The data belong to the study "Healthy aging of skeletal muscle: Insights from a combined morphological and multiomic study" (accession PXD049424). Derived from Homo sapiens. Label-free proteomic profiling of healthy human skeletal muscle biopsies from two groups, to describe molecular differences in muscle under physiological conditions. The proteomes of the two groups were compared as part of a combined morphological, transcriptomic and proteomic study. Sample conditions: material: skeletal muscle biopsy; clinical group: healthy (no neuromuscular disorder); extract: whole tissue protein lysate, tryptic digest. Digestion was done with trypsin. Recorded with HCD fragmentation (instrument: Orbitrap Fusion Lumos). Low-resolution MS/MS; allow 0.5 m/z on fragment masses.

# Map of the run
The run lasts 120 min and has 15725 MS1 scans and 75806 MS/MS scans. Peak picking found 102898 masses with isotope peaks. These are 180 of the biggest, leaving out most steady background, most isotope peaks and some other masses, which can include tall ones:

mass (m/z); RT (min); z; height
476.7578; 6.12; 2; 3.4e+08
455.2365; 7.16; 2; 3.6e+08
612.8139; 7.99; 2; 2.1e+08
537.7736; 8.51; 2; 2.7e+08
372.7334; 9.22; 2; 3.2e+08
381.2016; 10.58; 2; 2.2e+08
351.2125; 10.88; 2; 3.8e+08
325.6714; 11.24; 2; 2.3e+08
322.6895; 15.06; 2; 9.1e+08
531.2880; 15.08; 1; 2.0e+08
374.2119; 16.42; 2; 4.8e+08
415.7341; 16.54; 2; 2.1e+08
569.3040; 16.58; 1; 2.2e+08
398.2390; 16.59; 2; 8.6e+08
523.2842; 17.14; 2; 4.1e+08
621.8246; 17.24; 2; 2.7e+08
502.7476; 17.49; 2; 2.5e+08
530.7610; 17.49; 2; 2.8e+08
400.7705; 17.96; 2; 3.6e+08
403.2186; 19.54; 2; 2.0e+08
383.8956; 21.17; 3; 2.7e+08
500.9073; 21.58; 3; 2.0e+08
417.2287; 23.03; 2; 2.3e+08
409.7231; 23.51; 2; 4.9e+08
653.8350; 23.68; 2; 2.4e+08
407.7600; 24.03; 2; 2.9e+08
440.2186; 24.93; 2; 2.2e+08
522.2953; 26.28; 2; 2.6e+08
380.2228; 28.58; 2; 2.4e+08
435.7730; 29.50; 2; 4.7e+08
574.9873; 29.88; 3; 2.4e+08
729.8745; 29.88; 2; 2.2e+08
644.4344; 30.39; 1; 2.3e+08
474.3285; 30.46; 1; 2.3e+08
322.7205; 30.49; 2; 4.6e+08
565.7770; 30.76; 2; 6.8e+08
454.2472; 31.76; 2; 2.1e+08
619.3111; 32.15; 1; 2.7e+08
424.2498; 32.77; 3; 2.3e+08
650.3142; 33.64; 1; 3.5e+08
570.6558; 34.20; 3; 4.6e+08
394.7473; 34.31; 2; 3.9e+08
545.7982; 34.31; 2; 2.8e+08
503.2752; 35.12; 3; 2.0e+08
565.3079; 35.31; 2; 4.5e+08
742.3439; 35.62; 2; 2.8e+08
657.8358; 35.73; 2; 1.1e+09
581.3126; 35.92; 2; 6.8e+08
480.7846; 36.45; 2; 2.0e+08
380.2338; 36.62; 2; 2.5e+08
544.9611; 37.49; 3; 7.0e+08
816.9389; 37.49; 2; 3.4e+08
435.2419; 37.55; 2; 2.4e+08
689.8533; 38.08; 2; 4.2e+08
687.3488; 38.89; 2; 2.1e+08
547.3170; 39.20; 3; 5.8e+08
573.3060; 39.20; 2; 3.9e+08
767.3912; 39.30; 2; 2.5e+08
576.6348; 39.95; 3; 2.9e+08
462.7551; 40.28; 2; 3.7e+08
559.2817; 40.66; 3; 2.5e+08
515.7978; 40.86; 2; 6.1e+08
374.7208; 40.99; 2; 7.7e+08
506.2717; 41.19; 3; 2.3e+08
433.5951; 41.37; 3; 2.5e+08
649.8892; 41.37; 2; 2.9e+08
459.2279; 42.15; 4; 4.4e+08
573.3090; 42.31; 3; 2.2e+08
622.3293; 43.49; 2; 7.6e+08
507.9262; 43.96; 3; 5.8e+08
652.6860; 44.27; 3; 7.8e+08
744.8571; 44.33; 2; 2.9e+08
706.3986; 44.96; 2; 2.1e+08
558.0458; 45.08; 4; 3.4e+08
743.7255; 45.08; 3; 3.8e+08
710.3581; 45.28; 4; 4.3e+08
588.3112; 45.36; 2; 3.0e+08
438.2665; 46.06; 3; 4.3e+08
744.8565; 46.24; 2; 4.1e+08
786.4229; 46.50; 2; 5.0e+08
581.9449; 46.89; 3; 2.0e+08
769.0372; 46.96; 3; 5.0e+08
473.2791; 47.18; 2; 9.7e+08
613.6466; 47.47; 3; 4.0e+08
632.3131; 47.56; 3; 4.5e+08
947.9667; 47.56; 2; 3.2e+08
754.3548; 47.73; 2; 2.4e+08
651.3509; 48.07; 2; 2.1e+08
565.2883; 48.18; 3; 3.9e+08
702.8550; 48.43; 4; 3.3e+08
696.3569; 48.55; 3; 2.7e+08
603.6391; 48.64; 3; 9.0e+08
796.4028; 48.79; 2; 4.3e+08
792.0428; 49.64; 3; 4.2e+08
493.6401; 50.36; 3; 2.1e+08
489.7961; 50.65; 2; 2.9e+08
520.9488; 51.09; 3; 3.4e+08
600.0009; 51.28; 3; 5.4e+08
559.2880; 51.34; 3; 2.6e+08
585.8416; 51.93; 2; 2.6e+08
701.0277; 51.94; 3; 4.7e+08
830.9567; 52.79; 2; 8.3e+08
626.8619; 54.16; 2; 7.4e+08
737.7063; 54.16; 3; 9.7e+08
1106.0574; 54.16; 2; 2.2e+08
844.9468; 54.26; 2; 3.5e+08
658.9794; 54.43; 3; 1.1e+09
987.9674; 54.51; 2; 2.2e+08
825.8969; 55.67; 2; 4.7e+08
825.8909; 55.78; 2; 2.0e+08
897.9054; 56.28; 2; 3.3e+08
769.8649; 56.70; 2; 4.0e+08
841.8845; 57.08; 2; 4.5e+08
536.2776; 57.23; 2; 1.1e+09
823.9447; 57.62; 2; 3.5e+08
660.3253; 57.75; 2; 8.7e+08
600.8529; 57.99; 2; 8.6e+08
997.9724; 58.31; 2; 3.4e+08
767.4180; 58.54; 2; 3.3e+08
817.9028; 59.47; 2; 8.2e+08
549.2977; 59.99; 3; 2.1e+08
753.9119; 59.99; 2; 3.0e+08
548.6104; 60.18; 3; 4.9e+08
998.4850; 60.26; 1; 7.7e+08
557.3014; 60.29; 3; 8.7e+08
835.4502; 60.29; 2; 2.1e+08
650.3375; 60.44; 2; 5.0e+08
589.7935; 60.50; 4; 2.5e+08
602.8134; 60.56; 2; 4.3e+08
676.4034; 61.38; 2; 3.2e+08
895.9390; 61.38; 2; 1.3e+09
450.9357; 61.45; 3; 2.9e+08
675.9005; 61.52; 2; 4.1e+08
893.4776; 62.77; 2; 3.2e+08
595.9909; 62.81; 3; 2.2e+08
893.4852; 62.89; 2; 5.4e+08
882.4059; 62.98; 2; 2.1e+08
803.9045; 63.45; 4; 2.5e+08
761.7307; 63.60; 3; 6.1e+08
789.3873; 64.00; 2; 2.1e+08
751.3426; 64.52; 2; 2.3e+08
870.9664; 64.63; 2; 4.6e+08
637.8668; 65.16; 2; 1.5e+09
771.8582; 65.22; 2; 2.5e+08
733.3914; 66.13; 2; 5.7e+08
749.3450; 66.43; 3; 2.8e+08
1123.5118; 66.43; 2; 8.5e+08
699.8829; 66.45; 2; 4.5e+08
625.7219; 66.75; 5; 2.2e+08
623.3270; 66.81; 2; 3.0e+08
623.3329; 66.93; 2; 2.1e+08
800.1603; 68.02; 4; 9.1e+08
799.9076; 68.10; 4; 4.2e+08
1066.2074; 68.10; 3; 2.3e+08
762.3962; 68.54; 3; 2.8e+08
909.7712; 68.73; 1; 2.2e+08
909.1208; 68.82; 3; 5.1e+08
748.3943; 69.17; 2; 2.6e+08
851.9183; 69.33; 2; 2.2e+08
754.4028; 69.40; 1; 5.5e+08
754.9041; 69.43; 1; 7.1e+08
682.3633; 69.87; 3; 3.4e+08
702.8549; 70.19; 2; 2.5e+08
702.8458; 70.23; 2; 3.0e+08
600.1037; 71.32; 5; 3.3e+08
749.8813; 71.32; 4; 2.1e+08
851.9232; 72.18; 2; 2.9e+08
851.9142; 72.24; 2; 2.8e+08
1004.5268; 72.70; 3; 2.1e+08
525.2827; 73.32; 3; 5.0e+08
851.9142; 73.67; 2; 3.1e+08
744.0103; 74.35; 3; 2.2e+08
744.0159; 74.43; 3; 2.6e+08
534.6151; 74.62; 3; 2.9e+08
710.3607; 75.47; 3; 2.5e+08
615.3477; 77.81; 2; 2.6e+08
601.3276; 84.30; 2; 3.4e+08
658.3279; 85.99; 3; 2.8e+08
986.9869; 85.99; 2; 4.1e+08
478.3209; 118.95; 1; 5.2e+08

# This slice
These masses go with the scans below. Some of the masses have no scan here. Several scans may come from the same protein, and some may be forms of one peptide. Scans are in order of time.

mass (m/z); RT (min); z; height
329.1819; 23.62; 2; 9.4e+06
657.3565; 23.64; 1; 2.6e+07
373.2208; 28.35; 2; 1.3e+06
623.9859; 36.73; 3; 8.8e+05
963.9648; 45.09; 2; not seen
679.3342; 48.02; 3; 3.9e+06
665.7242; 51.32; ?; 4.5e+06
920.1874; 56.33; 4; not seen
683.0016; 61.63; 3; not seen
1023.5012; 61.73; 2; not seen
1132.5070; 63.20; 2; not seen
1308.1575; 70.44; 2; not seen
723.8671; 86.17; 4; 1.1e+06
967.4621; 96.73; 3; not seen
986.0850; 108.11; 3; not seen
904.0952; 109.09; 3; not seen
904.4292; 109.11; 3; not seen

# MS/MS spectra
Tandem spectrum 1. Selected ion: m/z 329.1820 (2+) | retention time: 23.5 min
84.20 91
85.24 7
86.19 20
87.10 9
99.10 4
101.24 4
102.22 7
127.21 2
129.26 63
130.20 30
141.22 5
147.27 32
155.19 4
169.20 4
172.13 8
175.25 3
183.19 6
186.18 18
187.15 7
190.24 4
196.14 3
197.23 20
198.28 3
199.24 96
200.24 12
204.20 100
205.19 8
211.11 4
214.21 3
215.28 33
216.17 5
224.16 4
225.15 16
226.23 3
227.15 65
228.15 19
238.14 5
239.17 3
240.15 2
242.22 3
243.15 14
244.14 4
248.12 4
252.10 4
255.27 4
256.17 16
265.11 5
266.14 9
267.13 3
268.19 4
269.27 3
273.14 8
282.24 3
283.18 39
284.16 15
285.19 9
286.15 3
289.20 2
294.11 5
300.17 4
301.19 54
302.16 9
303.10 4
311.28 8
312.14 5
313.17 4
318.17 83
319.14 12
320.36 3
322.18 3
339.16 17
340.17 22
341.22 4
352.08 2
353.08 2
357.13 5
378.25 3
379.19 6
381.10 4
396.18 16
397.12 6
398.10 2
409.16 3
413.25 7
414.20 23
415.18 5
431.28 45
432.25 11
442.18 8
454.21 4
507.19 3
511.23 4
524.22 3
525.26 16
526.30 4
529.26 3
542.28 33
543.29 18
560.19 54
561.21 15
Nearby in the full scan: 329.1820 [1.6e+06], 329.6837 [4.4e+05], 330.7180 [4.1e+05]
Peaks accounted for: 147.27: y1 | 204.20: y2 | 339.16: b4 | 186.18: y2-H2O | 129.26: b2 or y1-H2O | 86.19: L/I immonium
ID: AGPLS(fo)GK
Confidence: 85%
Protein: Probable ATP-dependent RNA helicase DDX5 (DDX5, P17844)

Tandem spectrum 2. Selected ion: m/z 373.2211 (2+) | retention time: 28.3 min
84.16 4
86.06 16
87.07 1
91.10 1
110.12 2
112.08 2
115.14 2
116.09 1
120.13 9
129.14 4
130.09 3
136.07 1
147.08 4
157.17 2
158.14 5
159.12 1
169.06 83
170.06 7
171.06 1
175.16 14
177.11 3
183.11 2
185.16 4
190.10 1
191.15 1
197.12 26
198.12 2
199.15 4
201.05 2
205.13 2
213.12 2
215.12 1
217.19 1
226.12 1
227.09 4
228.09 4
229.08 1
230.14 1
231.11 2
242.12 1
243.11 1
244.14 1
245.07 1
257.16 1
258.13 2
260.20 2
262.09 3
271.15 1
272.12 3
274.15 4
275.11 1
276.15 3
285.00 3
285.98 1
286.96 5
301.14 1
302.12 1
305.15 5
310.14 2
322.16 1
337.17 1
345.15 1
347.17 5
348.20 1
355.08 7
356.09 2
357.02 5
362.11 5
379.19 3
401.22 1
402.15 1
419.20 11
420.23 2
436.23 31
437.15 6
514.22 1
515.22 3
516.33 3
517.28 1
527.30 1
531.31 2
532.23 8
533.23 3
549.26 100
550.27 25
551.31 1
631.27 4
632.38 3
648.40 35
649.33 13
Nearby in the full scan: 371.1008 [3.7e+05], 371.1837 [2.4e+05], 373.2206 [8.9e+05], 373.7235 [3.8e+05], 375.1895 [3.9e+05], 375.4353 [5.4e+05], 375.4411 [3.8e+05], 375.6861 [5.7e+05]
Peaks accounted for: 175.16: y1 | 379.19: y3 | 436.23: y4 | 549.26: y5 | 648.40: y6 | 197.12: b2 | 157.17: y1-H2O | 158.14: y1-NH3 | 305.15: y2-NH3 | 419.20: y4-NH3 | 532.23: y5-NH3 | 169.06: a2 | 86.06: L/I immonium | 120.13: F immonium | 420.23: y4-NH3 M+1 | 437.15: y4 M+1 | 533.23: y5-NH3 M+1 | 550.27: y5 M+1 | 649.33: y6 M+1
ID: PVLGGFR
Confidence: 99%
Protein: Protein kinase C and casein kinase substrate in neurons protein 3 (PACSIN3, Q9UKS6)

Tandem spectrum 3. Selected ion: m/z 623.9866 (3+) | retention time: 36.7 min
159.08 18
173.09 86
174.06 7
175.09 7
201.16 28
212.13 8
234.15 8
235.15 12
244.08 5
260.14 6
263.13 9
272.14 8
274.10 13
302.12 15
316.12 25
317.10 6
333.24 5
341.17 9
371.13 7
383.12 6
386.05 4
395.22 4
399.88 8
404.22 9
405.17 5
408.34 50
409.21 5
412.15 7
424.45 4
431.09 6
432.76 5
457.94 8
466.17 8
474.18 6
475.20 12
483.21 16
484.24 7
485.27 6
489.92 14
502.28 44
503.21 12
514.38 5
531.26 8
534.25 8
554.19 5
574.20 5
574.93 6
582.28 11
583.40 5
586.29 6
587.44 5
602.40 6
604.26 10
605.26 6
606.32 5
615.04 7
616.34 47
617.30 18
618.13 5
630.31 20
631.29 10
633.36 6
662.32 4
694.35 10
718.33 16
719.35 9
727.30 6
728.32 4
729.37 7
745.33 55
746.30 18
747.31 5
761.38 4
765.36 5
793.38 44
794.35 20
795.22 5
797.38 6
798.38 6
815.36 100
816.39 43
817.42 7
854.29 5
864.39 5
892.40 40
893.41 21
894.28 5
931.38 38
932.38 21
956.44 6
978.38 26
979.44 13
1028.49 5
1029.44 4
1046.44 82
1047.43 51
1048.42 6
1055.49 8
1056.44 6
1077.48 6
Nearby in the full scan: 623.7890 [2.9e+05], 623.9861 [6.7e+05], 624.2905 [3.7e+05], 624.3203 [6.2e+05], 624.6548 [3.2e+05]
Peaks accounted for: 234.15: y2 | 333.24: y3 | 404.22: y4 | 475.20: y5 | 604.26: y6 | 718.33: y7 | 815.36: y8 | 408.34: y8 2+ | 978.38: y9 | 489.92: y9 2+ | 1077.48: y10 | 260.14: b2 | 531.26: b5 | 630.31: b6 | 793.38: b7 | 892.40: b8 | 1055.49: b9 | 586.29: y6-H2O | 316.12: y3-NH3 or b6 2+ | 631.29: b6 M+1 | 719.35: y7 M+1 | 794.35: b7 M+1 | 816.39: y8 M+1 | 893.41: b8 M+1 | 979.44: y9 M+1 | 1056.44: b9 M+1
ID: MKDGVVYVYPNEAAVSK
Confidence: 99%
Protein: AMP deaminase 1 (AMPD1, P23109)

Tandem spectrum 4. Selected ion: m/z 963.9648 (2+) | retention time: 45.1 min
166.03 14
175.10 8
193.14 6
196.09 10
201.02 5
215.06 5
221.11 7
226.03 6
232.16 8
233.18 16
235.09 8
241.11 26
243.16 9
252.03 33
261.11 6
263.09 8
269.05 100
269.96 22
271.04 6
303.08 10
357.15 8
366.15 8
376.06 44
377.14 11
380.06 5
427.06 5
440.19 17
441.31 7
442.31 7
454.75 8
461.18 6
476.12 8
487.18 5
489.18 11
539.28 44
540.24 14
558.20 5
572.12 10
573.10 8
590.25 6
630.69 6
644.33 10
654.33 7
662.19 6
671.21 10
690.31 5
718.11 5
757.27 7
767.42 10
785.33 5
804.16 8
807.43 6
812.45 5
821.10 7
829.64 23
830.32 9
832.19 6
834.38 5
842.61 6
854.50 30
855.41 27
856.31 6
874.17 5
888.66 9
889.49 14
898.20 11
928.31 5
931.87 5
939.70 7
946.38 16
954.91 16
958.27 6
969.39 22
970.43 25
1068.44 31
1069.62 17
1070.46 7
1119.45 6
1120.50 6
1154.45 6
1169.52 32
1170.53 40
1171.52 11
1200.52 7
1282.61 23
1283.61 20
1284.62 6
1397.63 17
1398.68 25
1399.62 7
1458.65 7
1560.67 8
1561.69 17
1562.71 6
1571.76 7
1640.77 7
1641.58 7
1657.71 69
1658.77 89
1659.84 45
Peaks accounted for: 175.10: y1 | 232.16: y2 | 303.08: y3 | 440.19: y4 | 539.28: y5 | 654.33: y6 | 767.42: y7 | 854.50: y8 | 969.39: y9 | 1068.44: y10 | 1169.52: y11 | 1282.61: y12 | 1397.63: y13 | 1560.67: y14 | 1657.71: y15 | 829.64: y15 2+ | 898.20: y16 2+ | 269.05: b2 | 366.15: b3 | 644.33: b5 | 757.27: b6 | 215.06: y2-NH3 | 1640.77: y15-NH3 | 241.11: a2 | 830.32: a7 | 1458.65: a13 | 441.31: y4 M+1 | 540.24: y5 M+1 | 1069.62: y10 M+1 | 1283.61: y12 M+1 | 1641.58: y15-NH3 M+1
ID: MHPYDLTVDSLDVHAGR as its M+1 isotope
Confidence: 99%
Protein: AMP deaminase 1 (AMPD1, P23109)

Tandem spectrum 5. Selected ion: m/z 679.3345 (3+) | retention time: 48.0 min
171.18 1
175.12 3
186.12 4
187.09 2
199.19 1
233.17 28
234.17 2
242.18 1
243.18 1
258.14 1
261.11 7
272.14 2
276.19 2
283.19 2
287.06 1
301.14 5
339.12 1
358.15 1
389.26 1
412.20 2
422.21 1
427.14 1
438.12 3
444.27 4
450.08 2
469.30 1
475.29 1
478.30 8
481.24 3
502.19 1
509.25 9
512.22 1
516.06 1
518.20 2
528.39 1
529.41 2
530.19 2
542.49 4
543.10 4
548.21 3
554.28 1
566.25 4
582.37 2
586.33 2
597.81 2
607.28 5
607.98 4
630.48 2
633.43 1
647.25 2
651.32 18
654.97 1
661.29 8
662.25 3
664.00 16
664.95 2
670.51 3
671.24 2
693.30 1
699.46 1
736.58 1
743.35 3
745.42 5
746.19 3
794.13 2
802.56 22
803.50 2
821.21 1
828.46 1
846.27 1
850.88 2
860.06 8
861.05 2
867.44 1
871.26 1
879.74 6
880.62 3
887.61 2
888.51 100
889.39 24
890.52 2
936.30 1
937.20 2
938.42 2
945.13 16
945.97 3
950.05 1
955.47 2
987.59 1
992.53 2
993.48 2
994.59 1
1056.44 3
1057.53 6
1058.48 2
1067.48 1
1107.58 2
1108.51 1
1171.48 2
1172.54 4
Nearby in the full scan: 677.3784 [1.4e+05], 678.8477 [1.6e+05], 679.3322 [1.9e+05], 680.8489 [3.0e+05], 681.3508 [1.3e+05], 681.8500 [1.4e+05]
Peaks accounted for: 175.12: y1 | 444.27: y3 | 478.30: y9 2+ | 543.10: y10 2+ | 607.28: y11 2+ | 664.00: y12 2+ | 745.42: y13 2+ | 802.56: y14 2+ | 860.06: y15 2+ | 888.51: y16 2+ | 945.13: y17 2+ | 261.11: b2 | 233.17: a2
ID: FLGDNYLEEGPAGNDIRR
Confidence: 99%
Protein: AMP deaminase 1 (AMPD1, P23109)

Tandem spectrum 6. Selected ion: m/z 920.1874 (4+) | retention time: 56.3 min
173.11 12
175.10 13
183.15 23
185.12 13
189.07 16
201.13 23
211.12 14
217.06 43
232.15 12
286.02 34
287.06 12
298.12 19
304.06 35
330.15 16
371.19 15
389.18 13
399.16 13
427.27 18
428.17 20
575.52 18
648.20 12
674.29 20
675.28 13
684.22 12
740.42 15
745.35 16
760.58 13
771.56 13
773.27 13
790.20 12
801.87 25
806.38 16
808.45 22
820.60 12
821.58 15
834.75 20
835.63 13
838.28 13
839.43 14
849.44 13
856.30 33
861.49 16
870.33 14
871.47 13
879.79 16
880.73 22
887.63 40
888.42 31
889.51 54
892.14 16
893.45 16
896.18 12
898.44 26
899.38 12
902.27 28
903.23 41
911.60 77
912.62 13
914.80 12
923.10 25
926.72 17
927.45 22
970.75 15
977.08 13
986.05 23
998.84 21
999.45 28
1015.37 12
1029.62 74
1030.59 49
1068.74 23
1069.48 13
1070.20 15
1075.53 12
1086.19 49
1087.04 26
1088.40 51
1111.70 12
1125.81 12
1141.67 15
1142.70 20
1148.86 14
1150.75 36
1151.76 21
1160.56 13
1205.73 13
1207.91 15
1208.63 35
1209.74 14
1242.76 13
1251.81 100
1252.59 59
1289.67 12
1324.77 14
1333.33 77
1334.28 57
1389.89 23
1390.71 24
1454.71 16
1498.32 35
Peaks accounted for: 175.10: y1 | 232.15: y2 | 808.45: y14 2+ | 986.05: y17 2+ | 1029.62: y18 2+ | 1086.19: y19 2+ | 1150.75: y20 2+ | 1251.81: y22 2+ | 1333.33: y23 2+ | 889.51: y23 3+ | 1389.89: y24 2+ | 1125.81: y30 3+ | 217.06: b2 | 304.06: b3 | 684.22: b7 | 771.56: b8 | 674.29: y6-H2O | 399.16: b4-H2O | 189.07: a2 | 286.02: b3-H2O or b6 2+
ID: SESLGPISELYSDELSEPEHEAARPVYPPHEGR
Confidence: 99%
Protein: Caveolae-associated protein 4 (CAVIN4, Q5BKX8)

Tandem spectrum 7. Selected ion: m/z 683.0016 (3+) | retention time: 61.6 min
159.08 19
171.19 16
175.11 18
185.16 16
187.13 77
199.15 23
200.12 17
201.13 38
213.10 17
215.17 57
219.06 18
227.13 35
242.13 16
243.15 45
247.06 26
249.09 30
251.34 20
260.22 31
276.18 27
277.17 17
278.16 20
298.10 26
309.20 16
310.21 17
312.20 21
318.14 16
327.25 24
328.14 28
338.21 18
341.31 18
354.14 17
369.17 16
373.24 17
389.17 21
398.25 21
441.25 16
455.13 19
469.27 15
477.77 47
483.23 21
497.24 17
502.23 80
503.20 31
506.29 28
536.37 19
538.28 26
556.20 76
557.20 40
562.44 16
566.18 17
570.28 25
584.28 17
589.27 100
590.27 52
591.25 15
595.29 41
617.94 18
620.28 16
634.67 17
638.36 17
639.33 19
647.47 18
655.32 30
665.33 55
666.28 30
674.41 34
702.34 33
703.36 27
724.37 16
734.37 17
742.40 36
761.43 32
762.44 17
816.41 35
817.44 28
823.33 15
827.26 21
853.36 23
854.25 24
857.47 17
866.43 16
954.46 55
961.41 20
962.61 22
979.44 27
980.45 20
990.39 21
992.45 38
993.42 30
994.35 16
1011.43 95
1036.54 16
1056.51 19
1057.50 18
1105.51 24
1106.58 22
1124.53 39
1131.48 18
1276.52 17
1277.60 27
Peaks accounted for: 175.11: y1 | 276.18: y2 | 502.23: y4 | 589.27: y5 | 702.34: y6 | 1277.60: y11 | 639.33: y11 2+ | 215.17: b2 | 312.20: b3 | 441.25: b4 | 655.32: b6 | 187.13: a2 | 503.20: y4 M+1 | 590.27: y5 M+1
ID: TLPETLDPAEYN(deam)ISPETR
Confidence: 70%
Protein: NADH dehydrogenase [ubiquinone] 1 beta subcomplex subunit 4 (NDUFB4, O95168), if the peptide is right

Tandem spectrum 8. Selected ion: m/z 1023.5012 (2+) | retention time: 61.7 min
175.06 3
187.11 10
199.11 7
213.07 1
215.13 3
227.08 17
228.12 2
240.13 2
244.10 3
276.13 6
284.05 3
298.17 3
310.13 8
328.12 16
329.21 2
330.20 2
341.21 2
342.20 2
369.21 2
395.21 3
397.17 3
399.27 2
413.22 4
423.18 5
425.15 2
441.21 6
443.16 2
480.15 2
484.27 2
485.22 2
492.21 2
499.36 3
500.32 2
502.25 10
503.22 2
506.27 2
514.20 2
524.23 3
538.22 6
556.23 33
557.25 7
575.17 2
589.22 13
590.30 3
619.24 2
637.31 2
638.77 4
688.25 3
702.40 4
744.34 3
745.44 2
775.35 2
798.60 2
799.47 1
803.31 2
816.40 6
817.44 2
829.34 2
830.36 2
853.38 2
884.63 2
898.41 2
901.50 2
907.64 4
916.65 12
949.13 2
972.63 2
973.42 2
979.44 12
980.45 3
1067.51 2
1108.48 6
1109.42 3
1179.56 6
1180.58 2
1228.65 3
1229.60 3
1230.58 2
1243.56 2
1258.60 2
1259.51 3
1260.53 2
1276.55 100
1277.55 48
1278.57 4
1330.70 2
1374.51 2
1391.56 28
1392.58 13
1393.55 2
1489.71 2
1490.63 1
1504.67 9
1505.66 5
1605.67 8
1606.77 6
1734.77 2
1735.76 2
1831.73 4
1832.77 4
Peaks accounted for: 175.06: y1 | 276.13: y2 | 502.25: y4 | 589.22: y5 | 702.40: y6 | 816.40: y7 | 979.44: y8 | 1108.48: y9 | 1179.56: y10 | 1276.55: y11 | 638.77: y11 2+ | 1391.56: y12 | 1504.67: y13 | 1605.67: y14 | 803.31: y14 2+ | 1831.73: y16 | 916.65: y16 2+ | 215.13: b2 | 441.21: b4 | 1067.51: b10 | 485.22: y4-NH3 | 1258.60: y11-H2O | 1259.51: y11-NH3 | 1374.51: y12-NH3 | 423.18: b4-H2O | 524.23: b5-H2O | 637.31: b6-H2O | 187.11: a2 | 413.22: a4 | 514.20: a5 | 503.22: y4 M+1 | 817.44: y7 M+1 | 980.45: y8 M+1 | 1109.42: y9 M+1 | 1180.58: y10 M+1 | 1260.53: y11-NH3 M+1 | 1277.55: y11 M+1 | 1392.58: y12 M+1 | 1505.66: y13 M+1 | 1606.77: y14 M+1 | 1832.77: y16 M+1
ID: TLPETLDPAEYNISPETR
Confidence: 99%
Protein: NADH dehydrogenase [ubiquinone] 1 beta subcomplex subunit 4 (NDUFB4, O95168)

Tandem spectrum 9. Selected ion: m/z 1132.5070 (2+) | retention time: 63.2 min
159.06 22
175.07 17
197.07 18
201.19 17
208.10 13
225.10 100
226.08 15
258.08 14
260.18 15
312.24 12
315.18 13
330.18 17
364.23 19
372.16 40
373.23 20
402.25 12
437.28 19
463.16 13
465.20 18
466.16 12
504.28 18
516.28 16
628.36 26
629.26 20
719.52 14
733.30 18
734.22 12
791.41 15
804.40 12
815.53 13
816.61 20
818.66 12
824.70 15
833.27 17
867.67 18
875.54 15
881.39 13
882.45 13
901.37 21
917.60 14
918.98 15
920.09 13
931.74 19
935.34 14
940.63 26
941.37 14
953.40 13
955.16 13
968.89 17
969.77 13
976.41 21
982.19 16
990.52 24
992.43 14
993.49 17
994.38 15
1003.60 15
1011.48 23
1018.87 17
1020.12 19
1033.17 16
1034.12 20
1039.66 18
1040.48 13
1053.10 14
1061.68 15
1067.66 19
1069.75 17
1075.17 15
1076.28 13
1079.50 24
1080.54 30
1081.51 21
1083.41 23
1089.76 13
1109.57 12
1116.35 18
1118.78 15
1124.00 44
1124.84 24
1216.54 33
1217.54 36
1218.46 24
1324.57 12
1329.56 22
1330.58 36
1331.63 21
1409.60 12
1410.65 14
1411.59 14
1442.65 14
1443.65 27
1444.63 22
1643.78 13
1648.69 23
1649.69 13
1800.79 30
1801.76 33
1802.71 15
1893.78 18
Peaks accounted for: no assignments
ID: no confident match

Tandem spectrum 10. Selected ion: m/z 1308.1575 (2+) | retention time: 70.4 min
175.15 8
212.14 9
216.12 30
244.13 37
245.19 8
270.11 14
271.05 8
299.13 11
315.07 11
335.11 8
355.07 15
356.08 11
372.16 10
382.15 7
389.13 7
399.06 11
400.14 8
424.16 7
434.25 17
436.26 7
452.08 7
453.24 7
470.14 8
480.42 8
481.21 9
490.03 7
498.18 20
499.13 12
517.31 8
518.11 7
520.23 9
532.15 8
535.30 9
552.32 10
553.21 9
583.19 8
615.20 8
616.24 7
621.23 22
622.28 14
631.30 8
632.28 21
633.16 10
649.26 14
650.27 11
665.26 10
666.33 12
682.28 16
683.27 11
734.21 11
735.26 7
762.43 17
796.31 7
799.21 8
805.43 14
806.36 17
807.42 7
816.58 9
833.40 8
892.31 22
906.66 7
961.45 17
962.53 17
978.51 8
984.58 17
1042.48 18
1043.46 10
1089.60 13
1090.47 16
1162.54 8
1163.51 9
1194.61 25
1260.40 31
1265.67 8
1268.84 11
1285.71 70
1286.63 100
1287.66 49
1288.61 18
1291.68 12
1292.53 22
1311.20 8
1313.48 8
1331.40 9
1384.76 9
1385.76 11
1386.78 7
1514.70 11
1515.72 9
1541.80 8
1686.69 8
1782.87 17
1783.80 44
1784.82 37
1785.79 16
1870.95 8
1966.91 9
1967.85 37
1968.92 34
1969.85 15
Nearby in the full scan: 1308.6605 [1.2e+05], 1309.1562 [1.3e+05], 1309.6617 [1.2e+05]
Peaks accounted for: 244.13: y2 | 520.23: y4 | 805.43: y7 | 961.45: y9 | 1089.60: y10 | 1285.71: y12 | 1384.76: y13 | 1782.87: y17 | 1966.91: y19 | 216.12: b2 | 315.07: b3 | 372.16: b4 | 535.30: b5 | 649.26: b6 | 833.40: b8 | 517.31: b5-H2O | 631.30: b6-H2O | 632.28: b6-NH3 | 1313.48: b13-NH3 | 355.07: b4-NH3 or y3-H2O | 621.23: y5 or a6 | 633.16: b6-NH3 M+1
ID: TNVGYNPSPGDEVPVQGVAITFEPK
Confidence: 99%
Protein: Isoform 2 of Voltage-dependent L-type calcium channel subunit beta-1 (CACNB1, Q02641-2) (or a close relative)

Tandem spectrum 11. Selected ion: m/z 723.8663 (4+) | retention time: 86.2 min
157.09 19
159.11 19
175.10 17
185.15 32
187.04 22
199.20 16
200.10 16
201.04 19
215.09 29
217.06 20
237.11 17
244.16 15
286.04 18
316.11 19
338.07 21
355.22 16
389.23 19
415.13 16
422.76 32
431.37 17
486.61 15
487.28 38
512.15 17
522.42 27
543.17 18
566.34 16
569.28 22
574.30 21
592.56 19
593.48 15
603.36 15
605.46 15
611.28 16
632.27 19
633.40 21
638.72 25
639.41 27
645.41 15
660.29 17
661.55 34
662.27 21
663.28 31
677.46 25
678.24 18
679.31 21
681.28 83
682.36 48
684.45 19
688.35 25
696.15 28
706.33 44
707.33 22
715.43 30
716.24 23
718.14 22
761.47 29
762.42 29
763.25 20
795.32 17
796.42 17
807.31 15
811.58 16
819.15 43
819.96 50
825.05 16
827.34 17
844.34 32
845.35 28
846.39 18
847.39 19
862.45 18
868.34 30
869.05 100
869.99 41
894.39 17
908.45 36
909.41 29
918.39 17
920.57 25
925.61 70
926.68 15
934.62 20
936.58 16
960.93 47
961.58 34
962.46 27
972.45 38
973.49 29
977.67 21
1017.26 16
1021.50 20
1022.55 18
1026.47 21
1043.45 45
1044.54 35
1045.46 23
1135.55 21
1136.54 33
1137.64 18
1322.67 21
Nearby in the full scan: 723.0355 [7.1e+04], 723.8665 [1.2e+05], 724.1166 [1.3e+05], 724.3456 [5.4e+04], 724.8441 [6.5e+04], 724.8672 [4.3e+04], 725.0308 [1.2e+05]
Peaks accounted for: 389.23: y3 | 632.27: y5 | 795.32: y6 | 908.45: y7 | 1021.50: y8 | 1136.54: y9 | 1322.67: y10 | 819.15: y13 2+ | 869.05: y14 2+ | 925.61: y15 2+ | 960.93: y16 2+ | 237.11: b2 | 338.07: b3 | 566.34: b5 | 681.28: b6 | 844.34: b7 | 422.76: b7 2+ | 972.45: b8 | 1043.45: b9 | 522.42: b9 2+ | 936.58: b16 2+ | 663.28: b6-H2O | 159.11: W immonium | 682.36: b6 M+1 | 973.49: b8 M+1 | 1044.54: b9 M+1 | 1137.64: y9 M+1
ID: VHTVEDYQAIVDAEWN(deam)ILYDKLEK
Confidence: 75%
Runners-up: VHTVEDYQAIVDAEWNILYDKLEK as its M+1 isotope (10%)
The 1 Da shift has two readings: isotope or deamidation.
Protein: T-complex protein 1 subunit eta (CCT7, Q99832)

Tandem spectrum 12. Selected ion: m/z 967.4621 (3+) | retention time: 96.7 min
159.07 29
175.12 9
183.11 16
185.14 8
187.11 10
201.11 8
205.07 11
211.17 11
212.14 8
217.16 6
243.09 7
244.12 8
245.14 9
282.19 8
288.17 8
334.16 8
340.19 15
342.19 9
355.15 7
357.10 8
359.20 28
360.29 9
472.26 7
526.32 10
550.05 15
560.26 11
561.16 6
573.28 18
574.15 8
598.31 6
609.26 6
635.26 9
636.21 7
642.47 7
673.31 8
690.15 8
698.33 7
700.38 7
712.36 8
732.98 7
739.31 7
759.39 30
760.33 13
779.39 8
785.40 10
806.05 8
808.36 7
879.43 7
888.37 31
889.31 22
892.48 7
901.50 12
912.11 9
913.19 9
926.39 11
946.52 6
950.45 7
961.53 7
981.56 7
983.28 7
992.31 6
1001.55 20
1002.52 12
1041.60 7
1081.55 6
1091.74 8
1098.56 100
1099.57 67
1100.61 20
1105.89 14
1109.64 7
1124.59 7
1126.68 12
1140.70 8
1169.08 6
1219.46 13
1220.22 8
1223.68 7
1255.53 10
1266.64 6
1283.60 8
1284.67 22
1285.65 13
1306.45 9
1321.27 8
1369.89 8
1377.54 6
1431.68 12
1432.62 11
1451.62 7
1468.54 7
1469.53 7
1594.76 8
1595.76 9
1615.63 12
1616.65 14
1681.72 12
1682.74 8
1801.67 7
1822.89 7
Peaks accounted for: 175.12: y1 | 359.20: y3 | 472.26: y4 | 573.28: y5 | 759.39: y6 | 888.37: y7 | 1001.55: y8 | 1098.56: y9 | 550.05: y9 2+ | 1284.67: y10 | 1431.68: y11 | 1594.76: y12 | 1681.72: y13 | 1105.89: y17 2+ | 1219.46: y19 2+ | 1283.60: y20 2+ | 205.07: b2 | 334.16: b3 | 690.15: b6 | 1468.54: b12 | 1615.63: b13 | 808.36: b13 2+ | 1801.67: b14 | 244.12: y2-H2O | 245.14: y2-NH3 | 342.19: y3-NH3 | 1266.64: y10-H2O | 187.11: b2-H2O | 560.26: b5-NH3 | 673.31: b6-NH3 | 1451.62: b12-NH3 | 892.48: b14-H2O 2+ | 159.07: W immonium | 360.29: y3 M+1 | 574.15: y5 M+1 | 760.33: y6 M+1 | 889.31: y7 M+1 | 1002.52: y8 M+1 | 1099.57: y9 M+1 | 1285.65: y10 M+1 | 1432.62: y11 M+1 | 1469.53: b12 M+1 | 1595.76: y12 M+1 | 1616.65: b13 M+1 | 1682.74: y13 M+1
ID: FGEENIEVYHSYFWPLEWTIPSR as its M+1 isotope
Confidence: 70%
Runners-up: FGEEN(deam)IEVYHSYFWPLEWTIPSR (5%)
The 1 Da shift has two readings: isotope or deamidation.
Protein: Thioredoxin reductase 1, cytoplasmic (TXNRD1, Q16881), if the peptide is right

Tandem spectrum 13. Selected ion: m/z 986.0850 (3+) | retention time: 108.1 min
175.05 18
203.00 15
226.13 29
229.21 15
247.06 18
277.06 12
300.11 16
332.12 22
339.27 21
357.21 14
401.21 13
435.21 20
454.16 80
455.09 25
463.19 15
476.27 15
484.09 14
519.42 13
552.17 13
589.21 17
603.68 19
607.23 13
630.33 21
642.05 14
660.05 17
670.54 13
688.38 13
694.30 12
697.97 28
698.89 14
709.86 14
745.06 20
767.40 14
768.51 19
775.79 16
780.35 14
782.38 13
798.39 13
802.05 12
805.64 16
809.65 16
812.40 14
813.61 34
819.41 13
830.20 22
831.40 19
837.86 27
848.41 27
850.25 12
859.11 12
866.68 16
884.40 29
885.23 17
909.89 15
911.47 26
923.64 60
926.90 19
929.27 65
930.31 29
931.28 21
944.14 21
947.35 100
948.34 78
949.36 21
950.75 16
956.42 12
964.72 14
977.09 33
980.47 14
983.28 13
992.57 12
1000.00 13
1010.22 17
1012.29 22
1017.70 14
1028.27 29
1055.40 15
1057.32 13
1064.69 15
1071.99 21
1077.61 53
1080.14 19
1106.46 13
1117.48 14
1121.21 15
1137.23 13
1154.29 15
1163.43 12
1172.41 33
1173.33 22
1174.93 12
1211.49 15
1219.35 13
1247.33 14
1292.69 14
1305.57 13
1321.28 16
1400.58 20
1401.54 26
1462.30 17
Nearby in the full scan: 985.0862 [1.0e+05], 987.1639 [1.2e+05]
Peaks accounted for: no assignments
ID: no reliable match

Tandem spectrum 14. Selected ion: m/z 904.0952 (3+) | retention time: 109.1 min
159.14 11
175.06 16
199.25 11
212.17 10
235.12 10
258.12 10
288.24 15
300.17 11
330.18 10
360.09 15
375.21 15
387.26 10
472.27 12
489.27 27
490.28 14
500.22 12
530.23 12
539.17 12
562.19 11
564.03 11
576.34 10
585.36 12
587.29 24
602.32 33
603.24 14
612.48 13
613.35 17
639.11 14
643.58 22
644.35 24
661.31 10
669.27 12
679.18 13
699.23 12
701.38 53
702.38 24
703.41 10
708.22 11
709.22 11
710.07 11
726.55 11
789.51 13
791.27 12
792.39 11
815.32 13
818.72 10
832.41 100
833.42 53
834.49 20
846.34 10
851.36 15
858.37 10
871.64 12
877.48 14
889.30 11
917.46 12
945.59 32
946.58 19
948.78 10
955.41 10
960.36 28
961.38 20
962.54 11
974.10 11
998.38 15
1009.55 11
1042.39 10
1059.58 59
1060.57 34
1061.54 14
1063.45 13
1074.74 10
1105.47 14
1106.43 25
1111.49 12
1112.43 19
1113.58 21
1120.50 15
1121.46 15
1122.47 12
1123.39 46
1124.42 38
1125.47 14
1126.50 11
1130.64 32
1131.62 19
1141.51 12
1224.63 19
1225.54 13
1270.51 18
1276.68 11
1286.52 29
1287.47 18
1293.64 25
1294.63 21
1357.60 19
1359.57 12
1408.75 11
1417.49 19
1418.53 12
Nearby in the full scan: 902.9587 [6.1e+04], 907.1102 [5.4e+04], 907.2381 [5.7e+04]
Peaks accounted for: 175.06: y1 | 288.24: y2 | 375.21: y3 | 489.27: y4 | 602.32: y5 | 701.38: y6 | 832.41: y7 | 945.59: y8 | 1059.58: y9 | 1130.64: y10 | 1293.64: y11 | 1074.74: y17 2+ | 889.30: b7 | 960.36: b8 | 1123.39: b9 | 1286.52: b10 | 1417.49: b11 | 1111.49: b18 2+ | 1113.58: y10-NH3 | 708.22: b6-H2O | 1106.43: b9-NH3 | 709.22: b11 2+ or b6-NH3 | 603.24: y5 M+1 | 702.38: y6 M+1 | 833.42: y7 M+1 | 946.58: y8 M+1 | 961.38: b8 M+1 | 1060.57: y9 M+1 | 1124.42: b9 M+1 | 1131.62: y10 M+1 | 1287.47: b10 M+1 | 1294.63: y11 M+1 | 1418.53: b11 M+1
ID: NPSYTYYAYYMYANIMVLNSLR
Confidence: 99%
Protein: AMP deaminase 1 (AMPD1, P23109)

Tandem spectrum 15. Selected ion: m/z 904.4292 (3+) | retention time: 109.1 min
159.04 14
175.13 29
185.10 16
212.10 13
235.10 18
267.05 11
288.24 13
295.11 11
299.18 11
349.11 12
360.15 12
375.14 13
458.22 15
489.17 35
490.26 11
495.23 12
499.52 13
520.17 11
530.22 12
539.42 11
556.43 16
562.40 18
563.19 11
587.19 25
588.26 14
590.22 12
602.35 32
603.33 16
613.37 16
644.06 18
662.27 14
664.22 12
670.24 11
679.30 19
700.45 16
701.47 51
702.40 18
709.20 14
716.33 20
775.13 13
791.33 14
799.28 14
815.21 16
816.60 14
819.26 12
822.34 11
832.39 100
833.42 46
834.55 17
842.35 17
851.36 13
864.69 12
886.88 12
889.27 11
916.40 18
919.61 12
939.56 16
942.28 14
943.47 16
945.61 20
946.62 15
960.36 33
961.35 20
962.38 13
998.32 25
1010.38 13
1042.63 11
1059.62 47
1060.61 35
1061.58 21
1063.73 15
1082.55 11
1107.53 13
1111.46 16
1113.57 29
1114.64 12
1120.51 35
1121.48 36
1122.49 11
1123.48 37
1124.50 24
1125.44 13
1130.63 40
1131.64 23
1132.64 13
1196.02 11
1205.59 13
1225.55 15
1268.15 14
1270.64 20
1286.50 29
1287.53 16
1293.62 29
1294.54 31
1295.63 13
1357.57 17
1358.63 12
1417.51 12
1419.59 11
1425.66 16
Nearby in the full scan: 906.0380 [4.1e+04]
Peaks accounted for: 175.13: y1 | 288.24: y2 | 375.14: y3 | 489.17: y4 | 602.35: y5 | 701.47: y6 | 832.39: y7 | 945.61: y8 | 1059.62: y9 | 1130.63: y10 | 1293.62: y11 | 212.10: b2 | 299.18: b3 | 889.27: b7 | 960.36: b8 | 1123.48: b9 | 1286.50: b10 | 1417.51: b11 | 1111.46: b18 2+ | 1113.57: y10-NH3 | 700.45: b11-H2O 2+ | 709.20: b11 2+ or b6-NH3 | 490.26: y4 M+1 | 603.33: y5 M+1 | 702.40: y6 M+1 | 833.42: y7 M+1 | 946.62: y8 M+1 | 961.35: b8 M+1 | 1060.61: y9 M+1 | 1114.64: y10-NH3 M+1 | 1124.50: b9 M+1 | 1131.64: y10 M+1 | 1287.53: b10 M+1
ID: NPSYTYYAYYMYANIMVLNSLR as its M+1 isotope
Confidence: 95%
Protein: AMP deaminase 1 (AMPD1, P23109)

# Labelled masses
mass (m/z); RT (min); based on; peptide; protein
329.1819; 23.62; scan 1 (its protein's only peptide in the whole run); AGPLS(fo)GK; DDX5 (rests on one peptide)
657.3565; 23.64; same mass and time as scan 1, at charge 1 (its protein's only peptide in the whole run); AGPLS(fo)GK; DDX5 (rests on one peptide)
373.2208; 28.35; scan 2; PVLGGFR; PACSIN3
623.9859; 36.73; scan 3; MKDGVVYVYPNEAAVSK; AMPD1
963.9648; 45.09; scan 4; MHPYDLTVDSLDVHAGR as its M+1 isotope; AMPD1
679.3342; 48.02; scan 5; FLGDNYLEEGPAGNDIRR; AMPD1
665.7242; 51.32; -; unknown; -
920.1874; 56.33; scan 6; SESLGPISELYSDELSEPEHEAARPVYPPHEGR; CAVIN4
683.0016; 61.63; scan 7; TLPETLDPAEYN(deam)ISPETR (uncertain); NDUFB4, if the peptide is right
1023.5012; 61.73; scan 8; TLPETLDPAEYNISPETR; NDUFB4
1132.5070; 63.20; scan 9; unknown; -
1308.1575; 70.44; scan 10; TNVGYNPSPGDEVPVQGVAITFEPK; CACNB1 (or a close relative)
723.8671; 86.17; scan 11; VHTVEDYQAIVDAEWN(deam)ILYDKLEK (uncertain); CCT7
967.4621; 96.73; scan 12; FGEENIEVYHSYFWPLEWTIPSR as its M+1 isotope (uncertain); TXNRD1, if the peptide is right
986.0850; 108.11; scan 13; unknown; -
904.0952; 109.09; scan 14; NPSYTYYAYYMYANIMVLNSLR; AMPD1
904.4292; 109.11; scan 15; NPSYTYYAYYMYANIMVLNSLR as its M+1 isotope; AMPD1

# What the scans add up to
- Scans 3, 4, 5, 14 and 15: 4 peptides of AMP deaminase 1 (AMPD1, P23109). These scans cover residues 210-226, 350-366, 538-559 and 700-717 of its 747 residues.